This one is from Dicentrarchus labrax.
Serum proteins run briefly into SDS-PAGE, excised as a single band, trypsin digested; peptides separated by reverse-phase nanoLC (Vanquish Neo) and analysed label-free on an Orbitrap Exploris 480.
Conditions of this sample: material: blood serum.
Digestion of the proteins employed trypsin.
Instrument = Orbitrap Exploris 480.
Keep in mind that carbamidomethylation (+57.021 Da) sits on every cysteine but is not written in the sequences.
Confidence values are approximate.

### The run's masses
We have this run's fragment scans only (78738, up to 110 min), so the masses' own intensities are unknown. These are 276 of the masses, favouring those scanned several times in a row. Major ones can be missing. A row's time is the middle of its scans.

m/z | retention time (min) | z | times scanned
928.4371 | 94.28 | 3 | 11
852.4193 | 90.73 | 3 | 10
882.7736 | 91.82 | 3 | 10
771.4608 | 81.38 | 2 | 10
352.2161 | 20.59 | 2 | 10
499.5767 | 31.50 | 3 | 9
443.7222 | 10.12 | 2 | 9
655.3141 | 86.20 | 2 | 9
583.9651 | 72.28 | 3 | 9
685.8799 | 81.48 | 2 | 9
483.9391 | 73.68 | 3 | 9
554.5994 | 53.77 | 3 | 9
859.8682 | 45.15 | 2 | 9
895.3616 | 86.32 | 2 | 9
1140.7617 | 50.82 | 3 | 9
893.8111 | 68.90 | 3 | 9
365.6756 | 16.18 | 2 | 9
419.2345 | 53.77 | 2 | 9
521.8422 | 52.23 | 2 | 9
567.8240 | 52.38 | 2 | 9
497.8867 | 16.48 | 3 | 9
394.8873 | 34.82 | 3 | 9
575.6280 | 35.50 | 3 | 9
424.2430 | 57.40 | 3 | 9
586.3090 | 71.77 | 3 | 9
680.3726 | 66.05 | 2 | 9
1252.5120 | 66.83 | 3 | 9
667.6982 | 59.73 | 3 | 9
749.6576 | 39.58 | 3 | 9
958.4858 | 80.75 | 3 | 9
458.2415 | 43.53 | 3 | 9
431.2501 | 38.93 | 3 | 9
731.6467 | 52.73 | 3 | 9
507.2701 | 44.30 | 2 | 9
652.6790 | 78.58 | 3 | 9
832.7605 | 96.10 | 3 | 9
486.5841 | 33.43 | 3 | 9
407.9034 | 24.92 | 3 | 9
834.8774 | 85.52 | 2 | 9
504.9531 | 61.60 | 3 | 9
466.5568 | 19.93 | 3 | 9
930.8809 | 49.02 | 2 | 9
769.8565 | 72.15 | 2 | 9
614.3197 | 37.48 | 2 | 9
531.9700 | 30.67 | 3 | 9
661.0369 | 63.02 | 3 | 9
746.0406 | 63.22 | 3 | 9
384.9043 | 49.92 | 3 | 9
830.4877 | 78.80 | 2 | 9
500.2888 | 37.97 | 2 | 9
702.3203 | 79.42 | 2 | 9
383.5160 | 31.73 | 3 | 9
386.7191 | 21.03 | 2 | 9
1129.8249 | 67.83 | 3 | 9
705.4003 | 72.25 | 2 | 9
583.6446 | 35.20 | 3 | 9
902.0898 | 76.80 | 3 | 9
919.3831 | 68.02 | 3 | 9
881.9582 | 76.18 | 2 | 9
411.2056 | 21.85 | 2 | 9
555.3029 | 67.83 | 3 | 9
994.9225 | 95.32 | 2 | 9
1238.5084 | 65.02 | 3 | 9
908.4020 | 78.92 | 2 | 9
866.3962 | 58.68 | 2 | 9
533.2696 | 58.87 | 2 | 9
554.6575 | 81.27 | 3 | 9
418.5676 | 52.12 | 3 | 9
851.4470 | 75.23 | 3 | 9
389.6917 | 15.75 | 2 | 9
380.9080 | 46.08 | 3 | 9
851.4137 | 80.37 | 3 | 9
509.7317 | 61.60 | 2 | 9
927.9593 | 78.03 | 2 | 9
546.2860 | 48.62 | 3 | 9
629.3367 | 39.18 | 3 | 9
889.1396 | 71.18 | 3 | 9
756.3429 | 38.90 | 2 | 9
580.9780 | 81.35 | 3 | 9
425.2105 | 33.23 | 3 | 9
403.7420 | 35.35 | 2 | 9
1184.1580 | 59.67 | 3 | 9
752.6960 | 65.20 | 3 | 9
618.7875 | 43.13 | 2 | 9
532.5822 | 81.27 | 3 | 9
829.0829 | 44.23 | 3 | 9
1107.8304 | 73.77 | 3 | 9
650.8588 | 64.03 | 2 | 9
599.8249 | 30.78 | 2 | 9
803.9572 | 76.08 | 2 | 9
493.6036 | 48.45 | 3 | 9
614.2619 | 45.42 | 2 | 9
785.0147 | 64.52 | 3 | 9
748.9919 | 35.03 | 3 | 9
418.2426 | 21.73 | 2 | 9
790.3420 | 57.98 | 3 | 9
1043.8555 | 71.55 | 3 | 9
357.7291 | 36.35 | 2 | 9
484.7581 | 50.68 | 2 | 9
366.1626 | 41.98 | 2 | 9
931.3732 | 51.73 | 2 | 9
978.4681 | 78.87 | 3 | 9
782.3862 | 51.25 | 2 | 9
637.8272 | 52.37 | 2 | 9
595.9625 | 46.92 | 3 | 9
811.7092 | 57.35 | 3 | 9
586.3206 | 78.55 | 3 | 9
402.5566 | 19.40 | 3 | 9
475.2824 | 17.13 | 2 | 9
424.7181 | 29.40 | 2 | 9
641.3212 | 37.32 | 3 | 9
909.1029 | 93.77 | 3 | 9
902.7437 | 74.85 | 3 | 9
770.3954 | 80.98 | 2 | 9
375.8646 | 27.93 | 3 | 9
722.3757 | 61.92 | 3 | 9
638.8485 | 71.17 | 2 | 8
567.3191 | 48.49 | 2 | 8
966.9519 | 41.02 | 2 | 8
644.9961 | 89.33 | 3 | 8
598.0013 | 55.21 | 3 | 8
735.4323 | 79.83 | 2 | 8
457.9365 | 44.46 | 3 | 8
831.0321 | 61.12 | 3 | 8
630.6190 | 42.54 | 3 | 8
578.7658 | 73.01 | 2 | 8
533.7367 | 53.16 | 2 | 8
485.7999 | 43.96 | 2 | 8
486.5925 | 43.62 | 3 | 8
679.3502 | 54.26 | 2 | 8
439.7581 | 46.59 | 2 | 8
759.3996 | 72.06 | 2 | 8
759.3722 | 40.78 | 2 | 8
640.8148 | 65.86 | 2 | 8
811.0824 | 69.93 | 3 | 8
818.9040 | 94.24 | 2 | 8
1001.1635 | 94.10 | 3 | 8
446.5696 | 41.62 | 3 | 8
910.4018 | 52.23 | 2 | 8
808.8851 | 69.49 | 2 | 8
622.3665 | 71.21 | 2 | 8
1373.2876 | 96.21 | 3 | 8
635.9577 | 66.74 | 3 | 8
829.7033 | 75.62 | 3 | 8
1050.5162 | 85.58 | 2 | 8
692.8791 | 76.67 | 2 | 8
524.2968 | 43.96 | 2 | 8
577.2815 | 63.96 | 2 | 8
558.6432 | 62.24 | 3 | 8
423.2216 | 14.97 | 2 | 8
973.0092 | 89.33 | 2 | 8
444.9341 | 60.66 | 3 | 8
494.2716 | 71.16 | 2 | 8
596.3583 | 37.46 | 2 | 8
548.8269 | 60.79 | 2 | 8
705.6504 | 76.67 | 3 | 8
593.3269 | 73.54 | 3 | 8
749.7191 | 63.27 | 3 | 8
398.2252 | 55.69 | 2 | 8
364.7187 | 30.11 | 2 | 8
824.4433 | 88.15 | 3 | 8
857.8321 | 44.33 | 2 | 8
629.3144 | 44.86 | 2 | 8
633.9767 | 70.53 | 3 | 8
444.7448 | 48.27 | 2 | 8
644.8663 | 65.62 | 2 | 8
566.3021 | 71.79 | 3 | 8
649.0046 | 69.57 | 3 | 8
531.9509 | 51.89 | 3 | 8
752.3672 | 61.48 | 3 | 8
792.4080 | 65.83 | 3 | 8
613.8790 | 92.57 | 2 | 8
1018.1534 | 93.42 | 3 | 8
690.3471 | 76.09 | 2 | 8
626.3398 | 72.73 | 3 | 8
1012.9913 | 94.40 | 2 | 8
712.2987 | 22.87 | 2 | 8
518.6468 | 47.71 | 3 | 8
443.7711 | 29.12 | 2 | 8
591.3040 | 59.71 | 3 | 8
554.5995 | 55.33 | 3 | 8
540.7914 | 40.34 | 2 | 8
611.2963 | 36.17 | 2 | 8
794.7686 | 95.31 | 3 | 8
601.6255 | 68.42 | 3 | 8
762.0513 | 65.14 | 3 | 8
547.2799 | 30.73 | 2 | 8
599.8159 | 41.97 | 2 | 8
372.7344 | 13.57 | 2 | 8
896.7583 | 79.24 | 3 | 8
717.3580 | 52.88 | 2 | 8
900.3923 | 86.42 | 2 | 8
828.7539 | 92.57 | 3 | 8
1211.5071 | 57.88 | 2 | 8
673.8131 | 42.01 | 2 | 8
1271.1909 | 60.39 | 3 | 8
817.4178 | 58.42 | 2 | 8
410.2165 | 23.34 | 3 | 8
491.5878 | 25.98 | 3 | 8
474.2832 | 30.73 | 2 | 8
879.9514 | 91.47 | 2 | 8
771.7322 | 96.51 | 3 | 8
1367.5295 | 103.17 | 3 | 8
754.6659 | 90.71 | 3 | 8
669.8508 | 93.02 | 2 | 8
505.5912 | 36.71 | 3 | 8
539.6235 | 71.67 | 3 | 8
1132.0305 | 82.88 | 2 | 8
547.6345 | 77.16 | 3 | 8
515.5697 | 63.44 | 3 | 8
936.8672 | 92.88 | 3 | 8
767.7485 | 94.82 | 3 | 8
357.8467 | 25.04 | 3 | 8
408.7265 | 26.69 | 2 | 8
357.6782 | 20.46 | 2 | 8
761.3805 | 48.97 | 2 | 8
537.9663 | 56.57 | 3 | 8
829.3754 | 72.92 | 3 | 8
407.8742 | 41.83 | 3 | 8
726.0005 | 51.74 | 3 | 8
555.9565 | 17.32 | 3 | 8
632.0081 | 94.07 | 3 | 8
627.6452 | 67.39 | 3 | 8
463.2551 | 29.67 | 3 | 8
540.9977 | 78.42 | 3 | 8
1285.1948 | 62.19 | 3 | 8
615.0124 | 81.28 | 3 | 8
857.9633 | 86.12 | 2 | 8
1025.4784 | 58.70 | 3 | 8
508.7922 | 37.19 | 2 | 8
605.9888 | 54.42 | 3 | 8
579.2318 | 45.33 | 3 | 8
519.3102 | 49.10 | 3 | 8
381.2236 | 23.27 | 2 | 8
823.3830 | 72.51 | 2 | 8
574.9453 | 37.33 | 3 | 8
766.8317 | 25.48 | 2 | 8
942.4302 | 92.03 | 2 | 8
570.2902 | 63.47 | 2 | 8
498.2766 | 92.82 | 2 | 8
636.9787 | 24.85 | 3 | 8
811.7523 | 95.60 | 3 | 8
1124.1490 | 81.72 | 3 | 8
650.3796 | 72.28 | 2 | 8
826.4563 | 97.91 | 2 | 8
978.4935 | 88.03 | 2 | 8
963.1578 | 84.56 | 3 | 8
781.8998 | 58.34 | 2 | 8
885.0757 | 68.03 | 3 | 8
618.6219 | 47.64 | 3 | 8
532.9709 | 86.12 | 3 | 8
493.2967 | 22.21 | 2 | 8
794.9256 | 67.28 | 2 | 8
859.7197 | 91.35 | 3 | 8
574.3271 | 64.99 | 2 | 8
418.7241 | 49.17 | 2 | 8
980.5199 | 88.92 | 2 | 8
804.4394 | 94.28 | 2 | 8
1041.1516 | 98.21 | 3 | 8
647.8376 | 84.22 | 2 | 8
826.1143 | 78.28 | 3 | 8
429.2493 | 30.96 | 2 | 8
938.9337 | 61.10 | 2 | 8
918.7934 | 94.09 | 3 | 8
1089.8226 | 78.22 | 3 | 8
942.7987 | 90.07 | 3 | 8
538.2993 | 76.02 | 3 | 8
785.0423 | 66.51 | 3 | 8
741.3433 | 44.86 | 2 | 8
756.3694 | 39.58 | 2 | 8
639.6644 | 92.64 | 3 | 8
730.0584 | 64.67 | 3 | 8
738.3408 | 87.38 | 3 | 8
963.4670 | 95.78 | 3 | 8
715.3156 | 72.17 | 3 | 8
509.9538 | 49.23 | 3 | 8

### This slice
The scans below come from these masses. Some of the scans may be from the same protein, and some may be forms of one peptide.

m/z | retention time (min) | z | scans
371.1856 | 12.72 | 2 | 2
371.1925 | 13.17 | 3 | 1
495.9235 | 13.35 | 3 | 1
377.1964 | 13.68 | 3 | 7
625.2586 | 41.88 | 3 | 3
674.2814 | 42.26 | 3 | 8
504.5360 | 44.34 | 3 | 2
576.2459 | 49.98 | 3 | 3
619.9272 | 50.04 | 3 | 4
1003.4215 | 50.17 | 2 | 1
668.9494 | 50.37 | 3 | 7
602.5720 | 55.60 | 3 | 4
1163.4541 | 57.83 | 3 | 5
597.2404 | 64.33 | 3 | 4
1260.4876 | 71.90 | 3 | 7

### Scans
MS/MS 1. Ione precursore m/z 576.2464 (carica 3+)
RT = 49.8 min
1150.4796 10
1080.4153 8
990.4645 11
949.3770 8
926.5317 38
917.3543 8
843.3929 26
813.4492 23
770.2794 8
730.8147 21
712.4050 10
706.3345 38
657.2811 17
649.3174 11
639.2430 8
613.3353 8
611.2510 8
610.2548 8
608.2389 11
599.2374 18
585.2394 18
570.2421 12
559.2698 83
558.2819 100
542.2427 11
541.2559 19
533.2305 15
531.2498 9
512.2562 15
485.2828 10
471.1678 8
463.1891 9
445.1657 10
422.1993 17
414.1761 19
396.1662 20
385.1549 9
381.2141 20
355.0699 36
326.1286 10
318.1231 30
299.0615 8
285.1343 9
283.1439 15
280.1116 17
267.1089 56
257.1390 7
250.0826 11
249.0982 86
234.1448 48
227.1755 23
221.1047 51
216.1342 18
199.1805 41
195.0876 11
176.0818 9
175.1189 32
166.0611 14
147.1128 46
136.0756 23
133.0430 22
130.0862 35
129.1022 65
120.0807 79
Annotation: {"y1 +K": 147.1128, "y2 +S": 234.1448, "y3 +F": 381.2141, "y4 +M": 512.2562, "y5 +H": 649.3174, "y6 +G": 706.3345, "y7 +H": 843.3929, "y7^2": 422.1993, "y8 +F": 990.4645, "y9 +C": 1150.4796, "y10^2 +Y": 657.2811, "y11^2 +F": 730.8147, "y12^3 +H": 533.2305, "b2 +EH": 267.1089, "b3 +F": 414.1761, "b9^2": 608.2389, "y1-H2O": 129.1022, "y1-NH3": 130.0862, "y2-H2O": 216.1342, "b2-H2O": 249.0982, "b3-H2O": 396.1662, "b9-H2O^2": 599.2374, "prec-H2O^3": 570.2421, "internal HG": 195.0876, "internal HF-CO": 257.1390, "internal HF": 285.1343, "internal GHM": 326.1286, "internal CFH": 445.1657, "internal HGHM": 463.1891, "internal FYC": 471.1678, "immonium F": 120.0807, "immonium C(cam)": 133.0430, "immonium Y": 136.0756}
Best candidate: EHFYCFHGHMFSK
Assignment confidence: 99%
Runners-up: nothing close

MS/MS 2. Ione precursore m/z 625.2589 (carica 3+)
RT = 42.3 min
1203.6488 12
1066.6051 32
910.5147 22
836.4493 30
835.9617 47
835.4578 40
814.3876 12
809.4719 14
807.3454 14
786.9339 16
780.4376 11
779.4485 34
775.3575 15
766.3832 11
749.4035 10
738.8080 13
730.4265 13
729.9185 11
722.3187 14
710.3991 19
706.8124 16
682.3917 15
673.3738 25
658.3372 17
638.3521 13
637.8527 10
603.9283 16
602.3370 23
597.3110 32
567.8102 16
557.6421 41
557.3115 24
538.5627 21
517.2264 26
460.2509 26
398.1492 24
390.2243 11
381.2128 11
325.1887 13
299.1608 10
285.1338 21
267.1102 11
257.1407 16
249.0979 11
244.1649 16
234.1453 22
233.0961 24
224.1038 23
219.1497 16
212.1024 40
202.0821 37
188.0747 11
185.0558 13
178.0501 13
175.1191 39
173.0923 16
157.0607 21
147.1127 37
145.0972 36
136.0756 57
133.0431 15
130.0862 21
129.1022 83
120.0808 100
Compared with scan 1, this peptide measures about 147.04 Da heavier. Recurring here: that scan's y1, y2 and y3.
Annotation: {"y1 +K": 147.1127, "y2 +S": 234.1453, "y3 +F": 381.2128, "y6 +GHM[Oxidation]": 722.3187, "y11^2": 738.8080, "y12^2 +H": 807.3454, "y12^3": 538.5627, "b3 +MEH": 398.1492, "y1-H2O": 129.1022, "y1-NH3": 130.0862, "y11-CH4SO^2": 706.8124, "a2": 233.0961, "prec-CH4SO^3": 603.9283, "immonium F": 120.0808, "immonium C(cam)": 133.0431, "immonium Y": 136.0756}
Best candidate: MEHFYCFHGHM[Oxidation]FSK
Assignment confidence: 75%
Runners-up: nothing close

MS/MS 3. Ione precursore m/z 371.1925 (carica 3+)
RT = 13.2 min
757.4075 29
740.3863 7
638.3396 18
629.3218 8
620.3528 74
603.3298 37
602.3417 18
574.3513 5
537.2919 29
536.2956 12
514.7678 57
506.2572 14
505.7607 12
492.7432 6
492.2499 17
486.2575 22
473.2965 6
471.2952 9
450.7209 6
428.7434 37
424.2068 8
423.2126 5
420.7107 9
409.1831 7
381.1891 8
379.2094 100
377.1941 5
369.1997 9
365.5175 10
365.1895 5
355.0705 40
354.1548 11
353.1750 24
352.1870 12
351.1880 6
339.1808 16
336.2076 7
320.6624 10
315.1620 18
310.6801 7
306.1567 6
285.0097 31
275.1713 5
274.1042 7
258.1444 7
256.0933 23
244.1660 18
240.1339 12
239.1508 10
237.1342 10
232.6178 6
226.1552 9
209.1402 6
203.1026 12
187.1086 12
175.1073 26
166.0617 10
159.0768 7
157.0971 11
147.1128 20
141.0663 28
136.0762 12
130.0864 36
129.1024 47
Annotation: {"y1 +K": 147.1128, "y2 +P": 244.1660, "y5 +GRY": 620.3528, "y5^2": 310.6801, "y6 +H": 757.4075, "y6^2": 379.2094, "y7^2 +V": 428.7434, "y8^2 +D": 486.2575, "y9^2 +G": 514.7678, "b2 +T[Dehydrated]G": 141.0663, "b3 +D": 256.0933, "b7^2": 353.1750, "y1-H2O": 129.1024, "y1-NH3": 130.0864, "y2-H2O": 226.1552, "y5-NH3": 603.3298, "y6-NH3": 740.3863, "y9-H2O^2": 505.7607, "y9-NH3^2": 506.2572, "prec-H2O^3": 365.1895, "prec-NH3^3": 365.5175, "internal VH-CO": 209.1402, "internal VH": 237.1342, "internal HGR": 351.1880, "internal GRY": 377.1941, "internal GDVH": 409.1831, "immonium Y": 136.0762}
Best candidate: T[Dehydrated]GDVHGRYPK
Assignment confidence: 90%
Runners-up: nothing close

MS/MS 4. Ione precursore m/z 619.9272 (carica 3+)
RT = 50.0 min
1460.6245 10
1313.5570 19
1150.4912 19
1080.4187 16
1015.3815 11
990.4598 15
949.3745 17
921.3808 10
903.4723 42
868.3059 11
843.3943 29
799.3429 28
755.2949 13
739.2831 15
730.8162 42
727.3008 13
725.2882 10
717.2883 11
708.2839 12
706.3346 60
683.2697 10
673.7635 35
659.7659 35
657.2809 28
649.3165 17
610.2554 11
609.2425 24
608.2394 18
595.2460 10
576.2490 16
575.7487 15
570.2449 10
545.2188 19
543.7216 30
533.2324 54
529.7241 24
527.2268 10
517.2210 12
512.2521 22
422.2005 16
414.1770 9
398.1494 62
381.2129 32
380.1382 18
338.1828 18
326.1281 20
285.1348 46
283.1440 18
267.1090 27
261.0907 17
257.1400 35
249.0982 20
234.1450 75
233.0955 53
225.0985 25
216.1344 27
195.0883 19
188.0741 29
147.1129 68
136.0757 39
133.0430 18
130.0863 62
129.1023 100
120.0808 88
Against scan 1, the neutral mass is about 131.04 Da heavier. Recurring here: that scan's y6, y7, y7^2, y8, y9, y10^2, y11^2 and y12^3. Moved by the same mass, divided by the ion's charge: that scan's b2 to 398.1494 (b3 here), b3 to 545.2188 (b4 here), b9^2 to 673.7635 (b10^2 here).
Annotation: {"y1 +K": 147.1129, "y2 +S": 234.1450, "y3 +F": 381.2129, "y4 +M": 512.2521, "y5 +H": 649.3165, "y6 +G": 706.3346, "y7 +H": 843.3943, "y7^2": 422.2005, "y8 +F": 990.4598, "y9 +C": 1150.4912, "y9^2": 575.7487, "y10 +Y": 1313.5570, "y10^2": 657.2809, "y11 +F": 1460.6245, "y11^2": 730.8162, "y12^2 +H": 799.3429, "y12^3": 533.2324, "y13^3 +E": 576.2490, "b2 +ME": 261.0907, "b3 +H": 398.1494, "b4 +F": 545.2188, "b5 +Y": 708.2839, "b6 +C": 868.3059, "b7 +F": 1015.3815, "b10^2 +HGH": 673.7635, "b11^2 +M": 739.2831, "y1-H2O": 129.1023, "y1-NH3": 130.0863, "y2-H2O": 216.1344, "b3-H2O": 380.1382, "a2": 233.0955, "a4": 517.2210, "internal HG": 195.0883, "internal EH-H2O": 249.0982, "internal HF-CO": 257.1400, "internal EH": 267.1090, "internal HF": 285.1348, "internal GHM": 326.1281, "internal EHF": 414.1770, "immonium F": 120.0808, "immonium C(cam)": 133.0430, "immonium Y": 136.0757}
Best candidate: MEHFYCFHGHMFSK
Assignment confidence: 99%
Runners-up: nothing close

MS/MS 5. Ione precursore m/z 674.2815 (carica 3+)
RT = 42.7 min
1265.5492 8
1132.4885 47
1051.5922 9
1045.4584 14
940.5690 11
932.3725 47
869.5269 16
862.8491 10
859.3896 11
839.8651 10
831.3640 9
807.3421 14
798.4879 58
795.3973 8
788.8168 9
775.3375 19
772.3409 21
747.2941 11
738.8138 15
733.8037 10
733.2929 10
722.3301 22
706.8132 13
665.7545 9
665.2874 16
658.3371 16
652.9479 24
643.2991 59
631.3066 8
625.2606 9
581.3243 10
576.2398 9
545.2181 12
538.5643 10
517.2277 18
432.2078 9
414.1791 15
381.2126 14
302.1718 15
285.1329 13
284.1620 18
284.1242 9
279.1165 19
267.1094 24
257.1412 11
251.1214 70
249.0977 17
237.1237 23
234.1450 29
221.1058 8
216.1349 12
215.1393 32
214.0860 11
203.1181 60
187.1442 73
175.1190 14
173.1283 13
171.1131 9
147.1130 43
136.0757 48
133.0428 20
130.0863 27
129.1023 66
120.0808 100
Compared with scan 4, this peptide measures about 163.06 Da heavier. Shared peaks include that scan's y1, y2 and y3. Moved by the same mass, divided by the ion's charge: scan 4's y10^2 to 738.8138 (y11^2 here).
Annotation: {"y1 +K": 147.1130, "y2 +S": 234.1450, "y3 +F": 381.2126, "y6 +GHM[Oxidation]": 722.3301, "y7 +H": 859.3896, "y11^2": 738.8138, "y12^2 +H": 807.3421, "y12^3": 538.5643, "y14^3 +ME": 625.2606, "b2 +FM": 279.1165, "b4 +EH": 545.2181, "b11^2": 747.2941, "y1-H2O": 129.1023, "y1-NH3": 130.0863, "y2-H2O": 216.1349, "y10-CH4SO": 1265.5492, "y11-CH4SO^2": 706.8132, "a2": 251.1214, "prec-CH4SO^3": 652.9479, "internal EHF": 414.1791, "immonium F": 120.0808, "immonium C(cam)": 133.0428, "immonium Y": 136.0757}
Best candidate: FMEHFYCFHGHM[Oxidation]FSK
Assignment confidence: 99%
Runners-up: nothing close
Probably mixed in: TLSLCEPNPCR (2+), giving y1 175.1190, b2 215.1393, b3 302.1718, y5 643.2991, y6 772.3409, y7 932.3725, y8 1045.4584, y9 1132.4885

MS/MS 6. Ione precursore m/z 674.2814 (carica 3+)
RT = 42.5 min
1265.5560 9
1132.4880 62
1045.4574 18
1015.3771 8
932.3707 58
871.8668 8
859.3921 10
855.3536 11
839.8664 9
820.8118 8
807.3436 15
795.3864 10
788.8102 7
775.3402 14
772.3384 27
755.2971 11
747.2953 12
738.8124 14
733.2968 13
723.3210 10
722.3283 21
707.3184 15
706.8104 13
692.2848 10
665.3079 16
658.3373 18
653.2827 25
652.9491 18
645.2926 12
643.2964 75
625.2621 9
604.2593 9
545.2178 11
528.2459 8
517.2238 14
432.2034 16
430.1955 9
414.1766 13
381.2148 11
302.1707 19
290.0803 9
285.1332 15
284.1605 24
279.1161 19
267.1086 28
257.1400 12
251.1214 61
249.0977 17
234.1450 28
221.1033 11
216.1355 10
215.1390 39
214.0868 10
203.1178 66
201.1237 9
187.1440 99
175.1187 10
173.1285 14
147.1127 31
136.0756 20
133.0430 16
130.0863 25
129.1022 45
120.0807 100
The same precursor as scan 5 and at about the same time. The peaks in common include scan 5's y1, y2, y3, y6, y7, y11^2, y12^2 and y14^3.
Annotation: {"y1 +K": 147.1127, "y2 +S": 234.1450, "y3 +F": 381.2148, "y4 +M[Oxidation]": 528.2459, "y5 +H": 665.3079, "y6 +G": 722.3283, "y7 +H": 859.3921, "y7^2": 430.1955, "y11^2": 738.8124, "y12^2 +H": 807.3436, "y13^2 +E": 871.8668, "y14^3 +M": 625.2621, "b2 +FM": 279.1161, "b4 +EH": 545.2178, "b5 +F": 692.2848, "b6 +Y": 855.3536, "b7 +C": 1015.3771, "b11^2": 747.2953, "b12^2 +M[Oxidation]": 820.8118, "y1-H2O": 129.1022, "y1-NH3": 130.0863, "y2-H2O": 216.1355, "y7-CH4SO": 795.3864, "y10-CH4SO": 1265.5560, "y11-CH4SO^2": 706.8104, "y12-CH4SO^2": 775.3402, "y13-CH4SO^2": 839.8664, "a2": 251.1214, "a4": 517.2238, "prec-CH4SO^3": 652.9491, "internal EHF": 414.1766, "immonium F": 120.0807, "immonium C(cam)": 133.0430, "immonium Y": 136.0756, "prec-CH4SO^3 isotope": 653.2827, "y11-CH4SO^2 isotope": 707.3184}
Best candidate: FMEHFYCFHGHM[Oxidation]FSK
Assignment confidence: 99%
Runners-up: nothing close
Probably mixed in: TLSLCEPNPCR (2+), giving y1 175.1187, b2 215.1390, b3 302.1707, y3 432.2034, y5 643.2964, y6 772.3384, y7 932.3707, y8 1045.4574, y9 1132.4880

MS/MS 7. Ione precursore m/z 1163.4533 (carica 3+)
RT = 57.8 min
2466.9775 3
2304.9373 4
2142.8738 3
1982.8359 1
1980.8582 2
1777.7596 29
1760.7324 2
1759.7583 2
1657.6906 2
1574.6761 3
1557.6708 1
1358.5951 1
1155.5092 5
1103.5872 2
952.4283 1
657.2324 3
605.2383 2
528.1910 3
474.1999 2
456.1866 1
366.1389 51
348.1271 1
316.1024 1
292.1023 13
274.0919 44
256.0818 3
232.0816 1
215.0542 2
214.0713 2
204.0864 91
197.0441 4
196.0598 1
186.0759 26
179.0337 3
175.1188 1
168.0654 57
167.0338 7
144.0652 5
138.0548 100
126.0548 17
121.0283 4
Annotation: -
Best candidate: no reliable match

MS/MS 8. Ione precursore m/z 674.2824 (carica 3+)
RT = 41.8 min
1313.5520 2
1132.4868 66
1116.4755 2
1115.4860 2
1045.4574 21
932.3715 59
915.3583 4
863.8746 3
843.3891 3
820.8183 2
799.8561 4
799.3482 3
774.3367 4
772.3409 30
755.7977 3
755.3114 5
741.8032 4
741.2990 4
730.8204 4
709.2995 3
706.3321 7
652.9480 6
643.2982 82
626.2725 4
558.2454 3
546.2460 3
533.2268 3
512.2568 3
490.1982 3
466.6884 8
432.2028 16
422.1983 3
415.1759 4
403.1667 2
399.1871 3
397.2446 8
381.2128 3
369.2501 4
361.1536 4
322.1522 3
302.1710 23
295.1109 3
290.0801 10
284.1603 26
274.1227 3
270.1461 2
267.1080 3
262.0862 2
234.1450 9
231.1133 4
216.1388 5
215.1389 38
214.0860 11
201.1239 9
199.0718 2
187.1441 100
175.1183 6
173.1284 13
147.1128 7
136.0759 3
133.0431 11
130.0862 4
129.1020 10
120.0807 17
The same precursor as scan 5. A modification may sit on another residue here, which would move the fragments between the two sites. The peaks in common include that scan's y1, y2 and y3.
Annotation: {"y1 +K": 147.1128, "y2 +S": 234.1450, "y3 +F": 381.2128, "y4 +M": 512.2568, "y6 +GH": 706.3321, "y7 +H": 843.3891, "y7^2": 422.1983, "y10 +YCF": 1313.5520, "y11^2 +F": 730.8204, "y12^2 +H": 799.3482, "y13^2 +E": 863.8746, "b2 +FM[Oxidation]": 295.1109, "b12^2": 820.8183, "y1-H2O": 129.1020, "y1-NH3": 130.0862, "y9-H2O": 1132.4868, "b2-CH4SO": 231.1133, "prec-CH4SO^3": 652.9480, "immonium F": 120.0807, "immonium C(cam)": 133.0431, "immonium Y": 136.0759, "y12^2 isotope": 799.8561}
Best candidate: FM[Oxidation]EHFYCFHGHMFSK
Assignment confidence: 99%
Runners-up: nothing close
Probably mixed in: TLSLCEPNPCR (2+), giving y1 175.1183, b2 215.1389, b3 302.1710, y3 432.2028, y4 546.2460, y5 643.2982, y6 772.3409, y7 932.3715, y8 1045.4574

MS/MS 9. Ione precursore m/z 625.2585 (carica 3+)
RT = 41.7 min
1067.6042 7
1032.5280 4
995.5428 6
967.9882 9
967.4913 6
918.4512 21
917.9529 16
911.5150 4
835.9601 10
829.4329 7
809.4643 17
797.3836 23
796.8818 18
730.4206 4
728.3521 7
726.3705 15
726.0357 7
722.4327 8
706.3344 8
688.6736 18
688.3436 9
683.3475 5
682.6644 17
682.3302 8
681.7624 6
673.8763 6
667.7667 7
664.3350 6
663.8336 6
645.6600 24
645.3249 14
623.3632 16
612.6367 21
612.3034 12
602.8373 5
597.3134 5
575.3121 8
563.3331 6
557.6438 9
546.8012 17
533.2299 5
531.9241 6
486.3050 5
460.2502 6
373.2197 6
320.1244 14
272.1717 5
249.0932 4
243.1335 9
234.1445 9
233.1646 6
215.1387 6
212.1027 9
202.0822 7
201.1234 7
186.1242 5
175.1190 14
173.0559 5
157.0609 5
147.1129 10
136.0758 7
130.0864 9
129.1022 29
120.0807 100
Annotation: {"y1 +K": 147.1129, "y2 +S": 234.1445, "y6": 706.3344, "y12^3": 533.2299, "b10^2": 681.7624, "y1-H2O": 129.1022, "y1-NH3": 130.0864, "a2": 249.0932, "immonium F": 120.0807, "immonium Y": 136.0758}
Best candidate: M[Oxidation]EHFYCFHGHMFSK
Assignment confidence: 40%
Runners-up: MEH[Oxidation]FYCFHGHMFSK [10%]; MEHFYCFH[Oxidation]GHMFSK [10%]

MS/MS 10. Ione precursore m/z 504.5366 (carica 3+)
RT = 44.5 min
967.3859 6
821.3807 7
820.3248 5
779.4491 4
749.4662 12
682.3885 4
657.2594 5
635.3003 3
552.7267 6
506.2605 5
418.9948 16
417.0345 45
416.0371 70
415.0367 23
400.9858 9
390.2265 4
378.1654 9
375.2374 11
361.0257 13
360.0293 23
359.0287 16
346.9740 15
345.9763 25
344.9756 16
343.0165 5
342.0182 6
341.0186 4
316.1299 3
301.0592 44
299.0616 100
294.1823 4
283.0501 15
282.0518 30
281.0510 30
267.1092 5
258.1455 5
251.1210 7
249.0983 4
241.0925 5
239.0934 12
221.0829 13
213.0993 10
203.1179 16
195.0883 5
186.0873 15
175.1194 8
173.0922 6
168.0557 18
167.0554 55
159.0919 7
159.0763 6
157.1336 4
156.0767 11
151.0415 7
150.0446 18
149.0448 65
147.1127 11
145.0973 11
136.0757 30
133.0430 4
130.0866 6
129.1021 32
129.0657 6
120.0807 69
Relative to scan 6, this peptide measures about 509.23 Da lighter. Moved by the same mass, divided by the ion's charge: scan 6's y5 to 156.0767 (y1 here), y6 to 213.0993 (y2 here), y12^2 to 552.7267 (y8^2 here).
Annotation: {"y1 +H": 156.0767, "y2 +G": 213.0993, "y5 +CFH": 657.2594, "y6 +Y": 820.3248, "y7 +F": 967.3859, "y8^2 +H": 552.7267, "y2-H2O": 195.0883, "a2": 251.1210, "immonium F": 120.0807, "immonium C(cam)": 133.0430, "immonium Y": 136.0757}
Best candidate: FMEHFYCFHGH
Assignment confidence: 80%
Runners-up: nothing close

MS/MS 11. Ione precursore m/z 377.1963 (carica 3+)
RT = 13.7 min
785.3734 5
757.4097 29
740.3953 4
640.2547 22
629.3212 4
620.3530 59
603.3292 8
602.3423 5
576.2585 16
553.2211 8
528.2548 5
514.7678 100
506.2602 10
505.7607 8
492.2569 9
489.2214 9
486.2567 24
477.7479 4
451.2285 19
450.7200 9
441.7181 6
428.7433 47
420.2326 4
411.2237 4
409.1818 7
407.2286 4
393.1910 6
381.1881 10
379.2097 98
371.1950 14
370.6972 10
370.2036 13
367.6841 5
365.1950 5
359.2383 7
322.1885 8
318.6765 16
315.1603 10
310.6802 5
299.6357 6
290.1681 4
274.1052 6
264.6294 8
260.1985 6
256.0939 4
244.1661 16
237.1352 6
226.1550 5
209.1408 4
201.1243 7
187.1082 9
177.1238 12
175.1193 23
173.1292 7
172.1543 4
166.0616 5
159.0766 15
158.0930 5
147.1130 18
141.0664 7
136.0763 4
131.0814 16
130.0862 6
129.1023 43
Against scan 3, the neutral mass is about 18.01 Da heavier. Recurring here: that scan's y2, y5, y5^2, y6, y6^2, y7^2, y8^2 and y9^2. Shifted by that mass: scan 3's b2 to 159.0766, b3 to 274.1052.
Annotation: {"y1 +K": 147.1130, "y2 +P": 244.1661, "y3 +Y": 407.2286, "y5 +GR": 620.3530, "y5^2": 310.6802, "y6 +H": 757.4097, "y6^2": 379.2097, "y7^2 +V": 428.7433, "y8^2 +D": 486.2567, "y9^2 +G": 514.7678, "b2 +TG": 159.0766, "b3 +D": 274.1052, "y1-H2O": 129.1023, "y1-NH3": 130.0862, "y2-H2O": 226.1550, "y5-NH3": 603.3292, "y6-NH3^2": 370.6972, "y7-NH3^2": 420.2326, "y8-NH3^2": 477.7479, "y9-H2O^2": 505.7607, "b2-H2O": 141.0664, "b3-H2O": 256.0939, "a2": 131.0814, "prec-H2O^3": 371.1950, "internal VH-CO": 209.1408, "internal VH": 237.1352, "internal GDVH": 409.1818, "immonium Y": 136.0763, "y9-H2O^2 isotope": 506.2602}
Best candidate: TGDVHGRYPK
Assignment confidence: 99%
Runners-up: nothing close

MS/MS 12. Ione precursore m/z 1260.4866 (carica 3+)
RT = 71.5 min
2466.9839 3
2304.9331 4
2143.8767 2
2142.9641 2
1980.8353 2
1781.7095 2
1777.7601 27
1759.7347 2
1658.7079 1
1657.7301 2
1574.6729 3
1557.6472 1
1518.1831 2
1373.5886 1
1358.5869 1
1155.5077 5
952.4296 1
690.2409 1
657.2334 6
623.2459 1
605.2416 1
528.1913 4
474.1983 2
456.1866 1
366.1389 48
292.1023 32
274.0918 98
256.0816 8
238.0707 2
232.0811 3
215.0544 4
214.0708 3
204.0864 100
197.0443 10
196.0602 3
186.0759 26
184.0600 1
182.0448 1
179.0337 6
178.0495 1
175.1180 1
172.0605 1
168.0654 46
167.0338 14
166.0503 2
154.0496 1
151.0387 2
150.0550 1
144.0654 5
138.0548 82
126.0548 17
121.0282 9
Annotation: -
Best candidate: no confident match

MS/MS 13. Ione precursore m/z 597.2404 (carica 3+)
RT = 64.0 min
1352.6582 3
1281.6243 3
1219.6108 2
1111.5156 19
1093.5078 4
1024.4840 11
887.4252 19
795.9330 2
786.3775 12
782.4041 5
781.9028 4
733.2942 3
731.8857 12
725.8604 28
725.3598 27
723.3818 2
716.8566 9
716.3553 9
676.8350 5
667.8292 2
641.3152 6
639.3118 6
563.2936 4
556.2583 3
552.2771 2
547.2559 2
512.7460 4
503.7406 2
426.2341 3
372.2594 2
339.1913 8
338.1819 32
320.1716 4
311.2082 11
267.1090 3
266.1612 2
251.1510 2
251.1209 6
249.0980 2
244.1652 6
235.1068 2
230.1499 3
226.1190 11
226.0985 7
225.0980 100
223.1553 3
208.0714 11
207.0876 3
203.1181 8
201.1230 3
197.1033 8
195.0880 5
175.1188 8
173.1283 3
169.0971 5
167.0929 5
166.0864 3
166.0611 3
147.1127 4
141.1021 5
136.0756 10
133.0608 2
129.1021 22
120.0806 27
Annotation: {"y1 +F": 166.0864, "a2": 251.1209, "immonium F": 120.0806, "immonium Y": 136.0756}
Best candidate: FMEHFYCFHGHMF
Assignment confidence: 35%
Runners-up: YGGCMGNQNNFENER [5%]

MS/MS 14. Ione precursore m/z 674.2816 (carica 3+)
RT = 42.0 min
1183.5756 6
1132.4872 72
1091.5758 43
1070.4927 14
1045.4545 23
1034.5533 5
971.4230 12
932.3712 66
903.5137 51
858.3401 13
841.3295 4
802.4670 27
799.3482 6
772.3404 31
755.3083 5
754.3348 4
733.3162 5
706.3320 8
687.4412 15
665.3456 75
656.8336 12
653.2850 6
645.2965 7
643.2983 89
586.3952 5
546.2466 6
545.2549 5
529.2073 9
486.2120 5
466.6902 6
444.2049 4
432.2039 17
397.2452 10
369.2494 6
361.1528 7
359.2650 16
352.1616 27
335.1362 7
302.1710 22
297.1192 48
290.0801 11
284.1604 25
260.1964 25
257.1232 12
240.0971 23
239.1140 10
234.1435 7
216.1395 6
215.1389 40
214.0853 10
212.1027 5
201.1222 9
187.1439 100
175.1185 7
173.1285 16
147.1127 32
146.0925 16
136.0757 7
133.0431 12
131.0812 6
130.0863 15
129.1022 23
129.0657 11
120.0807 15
Same precursor as scan 8 and at about the same time. The peaks in common include that scan's y1, y2, y6 and y12^2.
Annotation: {"y1 +K": 147.1127, "y2 +S": 234.1435, "y6": 706.3320, "y12^2": 799.3482, "b11^2": 755.3083, "y1-H2O": 129.1022, "y1-NH3": 130.0863, "y9-H2O": 1132.4872, "immonium F": 120.0807, "immonium C(cam)": 133.0431, "immonium Y": 136.0757}
Best candidate: FM[Oxidation]EHFYCFHGHMFSK
Assignment confidence: 90%
Runners-up: nothing close
Probably mixed in: TLSLCEPNPCR (2+), giving y1 175.1185, b2 215.1389, b3 302.1710, y3 432.2039, y4 546.2466, y5 643.2983, y6 772.3404, y7 932.3712, y8 1045.4545

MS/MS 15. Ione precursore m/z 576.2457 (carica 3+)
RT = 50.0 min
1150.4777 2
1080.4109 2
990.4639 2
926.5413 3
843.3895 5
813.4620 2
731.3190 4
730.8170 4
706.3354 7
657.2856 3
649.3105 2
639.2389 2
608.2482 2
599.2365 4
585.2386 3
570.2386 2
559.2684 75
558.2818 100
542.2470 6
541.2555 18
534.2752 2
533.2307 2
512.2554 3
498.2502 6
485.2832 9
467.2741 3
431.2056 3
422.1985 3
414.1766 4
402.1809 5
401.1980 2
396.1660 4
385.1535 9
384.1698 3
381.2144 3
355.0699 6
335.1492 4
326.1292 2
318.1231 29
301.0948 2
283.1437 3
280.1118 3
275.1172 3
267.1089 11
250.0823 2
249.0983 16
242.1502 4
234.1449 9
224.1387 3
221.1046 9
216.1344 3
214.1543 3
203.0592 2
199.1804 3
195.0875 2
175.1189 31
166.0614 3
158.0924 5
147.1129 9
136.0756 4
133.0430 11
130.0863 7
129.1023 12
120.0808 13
The same precursor as scan 1 and at about the same time. Shared peaks include that scan's y6, y7, y7^2, y8, y9, y10^2, y11^2 and y12^3.
Annotation: {"y1 +K": 147.1129, "y2 +S": 234.1449, "y3 +F": 381.2144, "y4 +M": 512.2554, "y5 +H": 649.3105, "y6 +G": 706.3354, "y7 +H": 843.3895, "y7^2": 422.1985, "y8 +F": 990.4639, "y9 +C": 1150.4777, "y10^2 +Y": 657.2856, "y11^2 +F": 730.8170, "y12^3 +H": 533.2307, "b2 +EH": 267.1089, "b3 +F": 414.1766, "b9^2": 608.2482, "y1-H2O": 129.1023, "y1-NH3": 130.0863, "y2-H2O": 216.1344, "b2-H2O": 249.0983, "b3-H2O": 396.1660, "b9-H2O^2": 599.2365, "prec-H2O^3": 570.2386, "internal GHM": 326.1292, "immonium F": 120.0808, "immonium C(cam)": 133.0430, "immonium Y": 136.0756, "y11^2 isotope": 731.3190}
Best candidate: EHFYCFHGHMFSK
Assignment confidence: 99%
Runners-up: nothing close

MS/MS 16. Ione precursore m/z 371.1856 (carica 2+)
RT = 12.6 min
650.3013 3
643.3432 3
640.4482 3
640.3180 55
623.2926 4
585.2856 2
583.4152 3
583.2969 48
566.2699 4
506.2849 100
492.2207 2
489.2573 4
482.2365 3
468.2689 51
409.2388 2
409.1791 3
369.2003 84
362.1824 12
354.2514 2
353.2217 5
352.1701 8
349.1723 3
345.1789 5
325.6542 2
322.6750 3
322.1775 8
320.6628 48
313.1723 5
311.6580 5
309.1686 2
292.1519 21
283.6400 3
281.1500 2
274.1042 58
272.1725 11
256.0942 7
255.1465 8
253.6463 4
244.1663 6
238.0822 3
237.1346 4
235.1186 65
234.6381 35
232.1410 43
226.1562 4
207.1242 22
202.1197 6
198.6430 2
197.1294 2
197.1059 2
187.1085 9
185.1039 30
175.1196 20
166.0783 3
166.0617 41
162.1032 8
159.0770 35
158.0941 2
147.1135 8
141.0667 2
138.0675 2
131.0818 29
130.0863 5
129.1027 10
Against scan 11, the neutral mass is about 388.21 Da lighter. The peaks in common include scan 11's b2 and b3. Moved by the same mass, divided by the ion's charge: scan 11's y5 to 232.1410 (y2 here), y6 to 369.2003 (y3 here), y7^2 to 234.6381 (y4^2 here), y8^2 to 292.1519 (y5^2 here), y9^2 to 320.6628 (y6^2 here).
Annotation: {"y1 +R": 175.1196, "y2 +G": 232.1410, "y3 +H": 369.2003, "y4 +V": 468.2689, "y4^2": 234.6381, "y5 +D": 583.2969, "y5^2": 292.1519, "y6 +G": 640.3180, "y6^2": 320.6628, "b2 +TG": 159.0770, "b3 +D": 274.1042, "y1-NH3": 158.0941, "y3-NH3": 352.1701, "y5-NH3": 566.2699, "y5-NH3^2": 283.6400, "y6-NH3": 623.2926, "y6-H2O^2": 311.6580, "b2-H2O": 141.0667, "b3-H2O": 256.0942, "b5-H2O": 492.2207, "a2": 131.0818, "prec-H2O^2": 362.1824, "internal VH": 237.1346}
Best candidate: TGDVHGR
Assignment confidence: 99%
Runners-up: nothing close

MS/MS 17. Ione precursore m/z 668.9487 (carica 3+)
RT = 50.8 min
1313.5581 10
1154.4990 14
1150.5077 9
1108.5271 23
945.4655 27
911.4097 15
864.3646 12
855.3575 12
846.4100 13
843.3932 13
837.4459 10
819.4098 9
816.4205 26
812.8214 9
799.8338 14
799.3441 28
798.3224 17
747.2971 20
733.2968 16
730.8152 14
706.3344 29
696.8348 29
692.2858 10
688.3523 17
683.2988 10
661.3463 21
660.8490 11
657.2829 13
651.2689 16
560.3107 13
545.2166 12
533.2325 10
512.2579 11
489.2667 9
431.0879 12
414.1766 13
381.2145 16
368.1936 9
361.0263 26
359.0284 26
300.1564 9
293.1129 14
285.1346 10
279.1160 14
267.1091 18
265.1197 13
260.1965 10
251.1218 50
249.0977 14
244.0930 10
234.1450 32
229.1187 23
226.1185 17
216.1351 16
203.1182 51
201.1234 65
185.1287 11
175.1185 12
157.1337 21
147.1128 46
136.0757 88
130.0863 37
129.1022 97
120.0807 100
Compared with scan 6, the neutral mass is about 16.00 Da lighter. The peaks in common include that scan's b2, b4, b5, b6, b11^2, y1, y2 and y3. Shifted by that mass, divided by the ion's charge: scan 6's b12^2 to 812.8214, y4 to 512.2579, y6 to 706.3344, y7 to 843.3932, y11^2 to 730.8152.
Annotation: {"y1 +K": 147.1128, "y2 +S": 234.1450, "y3 +F": 381.2145, "y4 +M": 512.2579, "y6 +GH": 706.3344, "y7 +H": 843.3932, "y10 +YCF": 1313.5581, "y10^2": 657.2829, "y11^2 +F": 730.8152, "y12^2 +H": 799.3441, "y12^3": 533.2325, "b2 +FM": 279.1160, "b4 +EH": 545.2166, "b5 +F": 692.2858, "b6 +Y": 855.3575, "b11^2": 747.2971, "b12^2 +M": 812.8214, "y1-H2O": 129.1022, "y1-NH3": 130.0863, "y2-H2O": 216.1351, "a2": 251.1218, "internal EH-H2O": 249.0977, "internal EH": 267.1091, "internal HF": 285.1346, "internal EHF": 414.1766, "immonium F": 120.0807, "immonium Y": 136.0757}
Best candidate: FMEHFYCFHGHMFSK
Assignment confidence: 99%
Runners-up: nothing close

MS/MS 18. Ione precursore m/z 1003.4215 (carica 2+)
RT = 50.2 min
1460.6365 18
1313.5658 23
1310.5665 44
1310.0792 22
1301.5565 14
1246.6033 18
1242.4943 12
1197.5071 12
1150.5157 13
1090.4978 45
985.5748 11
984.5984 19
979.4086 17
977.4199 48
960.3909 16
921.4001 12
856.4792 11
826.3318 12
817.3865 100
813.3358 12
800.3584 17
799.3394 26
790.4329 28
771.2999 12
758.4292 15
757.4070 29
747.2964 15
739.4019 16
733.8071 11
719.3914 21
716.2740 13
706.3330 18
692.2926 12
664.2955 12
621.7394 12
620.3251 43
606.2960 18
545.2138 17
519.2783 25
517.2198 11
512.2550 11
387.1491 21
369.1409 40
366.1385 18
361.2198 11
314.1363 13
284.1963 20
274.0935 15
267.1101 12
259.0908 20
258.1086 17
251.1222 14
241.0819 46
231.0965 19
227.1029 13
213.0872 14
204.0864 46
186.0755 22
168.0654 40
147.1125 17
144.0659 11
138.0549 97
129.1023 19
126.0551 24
Annotation: {"y1 +K": 147.1125, "y4 +MFS": 512.2550, "y6 +GH": 706.3330, "y10": 1313.5658, "y11 +F": 1460.6365, "y12^2 +H": 799.3394, "b4": 545.2138, "b5 +F": 692.2926, "b11^2": 747.2964, "y1-H2O": 129.1023, "a2": 251.1222, "a4": 517.2198}
Best candidate: FMEHFYCFHGHMFSK selected as M+1
Assignment confidence: 80%
Runners-up: nothing close

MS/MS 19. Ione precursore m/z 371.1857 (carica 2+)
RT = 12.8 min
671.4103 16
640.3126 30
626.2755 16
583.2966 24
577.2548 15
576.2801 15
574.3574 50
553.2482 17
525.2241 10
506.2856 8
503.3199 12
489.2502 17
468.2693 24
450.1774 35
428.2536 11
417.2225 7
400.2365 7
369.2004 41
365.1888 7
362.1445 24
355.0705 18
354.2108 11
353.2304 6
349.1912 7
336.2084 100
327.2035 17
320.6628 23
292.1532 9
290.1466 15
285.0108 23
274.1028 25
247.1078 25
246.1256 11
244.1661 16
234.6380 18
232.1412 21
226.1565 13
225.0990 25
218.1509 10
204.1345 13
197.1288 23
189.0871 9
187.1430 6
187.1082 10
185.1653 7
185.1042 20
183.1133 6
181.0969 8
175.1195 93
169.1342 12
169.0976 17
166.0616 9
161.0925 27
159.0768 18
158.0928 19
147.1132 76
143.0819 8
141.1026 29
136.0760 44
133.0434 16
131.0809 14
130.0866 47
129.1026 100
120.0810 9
The same precursor as scan 16 and at about the same time. Shared peaks include scan 16's y2, y3, y4, y4^2, y5, y5^2, y6 and y6^2.
Annotation: {"y1 +R": 175.1195, "y2 +G": 232.1412, "y3 +H": 369.2004, "y4 +V": 468.2693, "y4^2": 234.6380, "y5 +D": 583.2966, "y5^2": 292.1532, "y6 +G": 640.3126, "y6^2": 320.6628, "b2 +TG": 159.0768, "b3 +D": 274.1028, "y1-NH3": 158.0928, "a2": 131.0809}
Best candidate: TGDVHGR
Assignment confidence: 99%
Runners-up: nothing close

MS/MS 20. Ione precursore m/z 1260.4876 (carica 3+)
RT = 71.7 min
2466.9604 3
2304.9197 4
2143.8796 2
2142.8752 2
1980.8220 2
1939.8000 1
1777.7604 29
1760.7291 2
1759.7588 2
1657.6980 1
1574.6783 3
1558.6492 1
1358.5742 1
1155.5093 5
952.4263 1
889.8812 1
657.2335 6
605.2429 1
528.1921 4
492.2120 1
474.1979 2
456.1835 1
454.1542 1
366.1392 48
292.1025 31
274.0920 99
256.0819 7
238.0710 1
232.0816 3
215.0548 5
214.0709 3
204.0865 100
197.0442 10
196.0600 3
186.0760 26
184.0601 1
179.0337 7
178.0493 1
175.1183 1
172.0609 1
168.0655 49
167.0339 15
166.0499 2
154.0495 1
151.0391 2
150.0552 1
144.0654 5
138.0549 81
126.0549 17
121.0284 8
Annotation: {"y1 +R": 175.1183, "y8": 952.4263, "b4": 492.2120, "b4-H2O": 474.1979, "b5-H2O": 605.2429, "HexNAc fragment": 138.0549, "HexNAc fragment": 144.0654, "HexNAc-2H2O": 168.0655, "HexNAc-H2O": 186.0760, "HexNAc": 204.0865, "NeuAc-H2O": 274.0920, "NeuAc": 292.1025, "HexHexNAc": 366.1392, "Hex2HexNAc": 528.1921, "HexHexNAcNeuAc": 657.2335, "Y0": 1574.6783, "Y1": 1777.7604, "Y2": 1980.8220, "Y3": 2142.8752, "Y4": 2304.9197, "Y5": 2466.9604, "Y3 isotope": 2143.8796}
Best candidate: EFQSMPN[Glycan:HexNAc4Hex5NeuAc2]CTSAFR
Assignment confidence: 90%
Runners-up: nothing close

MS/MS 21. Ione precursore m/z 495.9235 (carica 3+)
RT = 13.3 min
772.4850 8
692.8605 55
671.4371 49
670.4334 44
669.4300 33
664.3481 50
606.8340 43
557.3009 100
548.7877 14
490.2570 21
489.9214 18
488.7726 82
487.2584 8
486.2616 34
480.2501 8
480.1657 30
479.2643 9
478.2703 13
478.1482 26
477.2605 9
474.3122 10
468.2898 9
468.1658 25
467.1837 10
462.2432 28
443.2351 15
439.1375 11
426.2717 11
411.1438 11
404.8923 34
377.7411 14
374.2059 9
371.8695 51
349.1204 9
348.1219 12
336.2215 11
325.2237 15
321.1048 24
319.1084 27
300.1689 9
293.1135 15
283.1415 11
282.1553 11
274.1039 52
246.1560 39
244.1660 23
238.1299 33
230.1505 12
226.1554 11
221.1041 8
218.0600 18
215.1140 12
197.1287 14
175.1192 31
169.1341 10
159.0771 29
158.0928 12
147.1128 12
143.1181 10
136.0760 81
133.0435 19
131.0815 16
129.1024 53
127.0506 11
Against scan 11, this peptide measures about 356.18 Da heavier. Recurring here: that scan's b2 and b3. Shifted by that mass, divided by the ion's charge: that scan's y5^2 to 488.7726 (y8^2 here), y6^2 to 557.3009 (y9^2 here), y7^2 to 606.8340 (y10^2 here), y8^2 to 664.3481 (y11^2 here), y9^2 to 692.8605 (y12^2 here).
Annotation: {"y1 +R": 175.1192, "y2 +A": 246.1560, "y8^2": 488.7726, "y9^2 +H": 557.3009, "y10^2 +V": 606.8340, "y10^3": 404.8923, "y11^2 +D": 664.3481, "y11^3": 443.2351, "y12^2 +G": 692.8605, "y12^3": 462.2432, "b2 +TG": 159.0771, "b3 +D": 274.1039, "y1-NH3": 158.0928, "y9-NH3^2": 548.7877, "a2": 131.0815, "prec-H2O^3": 489.9214, "internal PK": 226.1554, "immonium Y": 136.0760, "prec-H2O^3 isotope": 490.2570}
Best candidate: TGDVHGRYPKEAR
Assignment confidence: 99%
Runners-up: nothing close

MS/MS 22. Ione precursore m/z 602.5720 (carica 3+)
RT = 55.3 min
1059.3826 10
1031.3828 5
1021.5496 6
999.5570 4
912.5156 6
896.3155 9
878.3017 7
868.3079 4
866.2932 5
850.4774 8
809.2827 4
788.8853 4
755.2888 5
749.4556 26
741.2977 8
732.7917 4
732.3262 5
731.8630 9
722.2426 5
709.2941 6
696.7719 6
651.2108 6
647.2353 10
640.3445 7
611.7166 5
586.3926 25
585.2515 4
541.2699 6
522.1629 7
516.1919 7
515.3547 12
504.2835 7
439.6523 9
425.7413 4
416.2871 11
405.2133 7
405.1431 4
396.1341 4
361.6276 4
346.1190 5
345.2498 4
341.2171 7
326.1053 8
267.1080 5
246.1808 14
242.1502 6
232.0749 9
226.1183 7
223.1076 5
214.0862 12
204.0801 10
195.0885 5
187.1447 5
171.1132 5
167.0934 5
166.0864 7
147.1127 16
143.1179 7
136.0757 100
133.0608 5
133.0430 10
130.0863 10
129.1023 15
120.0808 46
Annotation: -
Best candidate: unassigned

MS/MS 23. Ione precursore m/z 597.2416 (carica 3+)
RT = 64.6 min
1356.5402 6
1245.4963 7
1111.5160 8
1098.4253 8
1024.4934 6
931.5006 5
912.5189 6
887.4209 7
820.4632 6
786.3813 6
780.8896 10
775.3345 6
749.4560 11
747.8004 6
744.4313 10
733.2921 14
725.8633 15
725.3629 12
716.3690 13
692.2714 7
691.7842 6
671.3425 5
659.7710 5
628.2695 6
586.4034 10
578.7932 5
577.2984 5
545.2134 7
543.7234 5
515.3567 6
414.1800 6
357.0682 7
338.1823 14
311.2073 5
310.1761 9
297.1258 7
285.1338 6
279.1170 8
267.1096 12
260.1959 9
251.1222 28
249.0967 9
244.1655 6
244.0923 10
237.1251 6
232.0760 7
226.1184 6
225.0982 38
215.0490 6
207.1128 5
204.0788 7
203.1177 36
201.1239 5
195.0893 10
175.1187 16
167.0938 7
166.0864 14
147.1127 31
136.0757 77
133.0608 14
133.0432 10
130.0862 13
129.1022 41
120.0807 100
Against scan 17, this peptide measures about 215.12 Da lighter. The peaks in common include scan 17's b2 and b4. Shifted by that mass, divided by the ion's charge: scan 17's y7 to 628.2695 (y5 here), y10 to 1098.4253 (y8 here), y12^2 to 691.7842 (y10^2 here).
Annotation: {"y1 +F": 166.0864, "y2 +M": 297.1258, "y5 +HGH": 628.2695, "y6 +F": 775.3345, "y8 +YC": 1098.4253, "y9 +F": 1245.4963, "y10^2 +H": 691.7842, "b2 +FM": 279.1170, "b4 +EH": 545.2134, "b10": 1356.5402, "a2": 251.1222, "internal EHF": 414.1800, "immonium F": 120.0807, "immonium C(cam)": 133.0432, "immonium Y": 136.0757}
Best candidate: FMEHFYCFHGHMF
Assignment confidence: 95%
Runners-up: nothing close

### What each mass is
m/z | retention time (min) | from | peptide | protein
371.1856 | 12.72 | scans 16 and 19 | TGDVHGR | Hemopexin (D5A7I0)
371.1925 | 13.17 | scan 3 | T[Dehydrated]GDVHGRYPK | Hemopexin (D5A7I0)
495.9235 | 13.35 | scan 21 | TGDVHGRYPKEAR | Hemopexin (D5A7I0)
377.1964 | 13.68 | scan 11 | TGDVHGRYPK | Hemopexin (D5A7I0)
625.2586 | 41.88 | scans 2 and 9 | MEHFYCFHGHM[Oxidation]FSK (uncertain) | Hemopexin (D5A7I0), if the peptide is right
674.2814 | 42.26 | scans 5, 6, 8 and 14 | FMEHFYCFHGHM[Oxidation]FSK | Hemopexin (D5A7I0)
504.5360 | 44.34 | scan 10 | FMEHFYCFHGH (uncertain) | Hemopexin (D5A7I0), if the peptide is right
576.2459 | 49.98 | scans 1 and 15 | EHFYCFHGHMFSK | Hemopexin (D5A7I0)
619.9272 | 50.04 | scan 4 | MEHFYCFHGHMFSK | Hemopexin (D5A7I0)
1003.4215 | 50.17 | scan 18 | FMEHFYCFHGHMFSK selected as M+1 (uncertain) | Hemopexin (D5A7I0), if the peptide is right
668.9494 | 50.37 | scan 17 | FMEHFYCFHGHMFSK | Hemopexin (D5A7I0)
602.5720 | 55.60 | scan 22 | unlabelled | -
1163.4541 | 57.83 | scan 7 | unlabelled | -
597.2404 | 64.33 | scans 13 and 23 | FMEHFYCFHGHMF | Hemopexin (D5A7I0)
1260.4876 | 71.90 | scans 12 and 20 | EFQSMPN[Glycan:HexNAc4Hex5NeuAc2]CTSAFR | Hemopexin (D5A7I0)

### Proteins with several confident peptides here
- Scans 1, 3, 4, 5, 6, 8, 11, 14, 15, 16, 17, 19, 20, 21 and 23: 8 peptides of Hemopexin (D5A7I0). These scans cover residues 173-200 and 205-217 of its 427 residues. Scans 2, 9, 10, 13 and 18 may belong here too.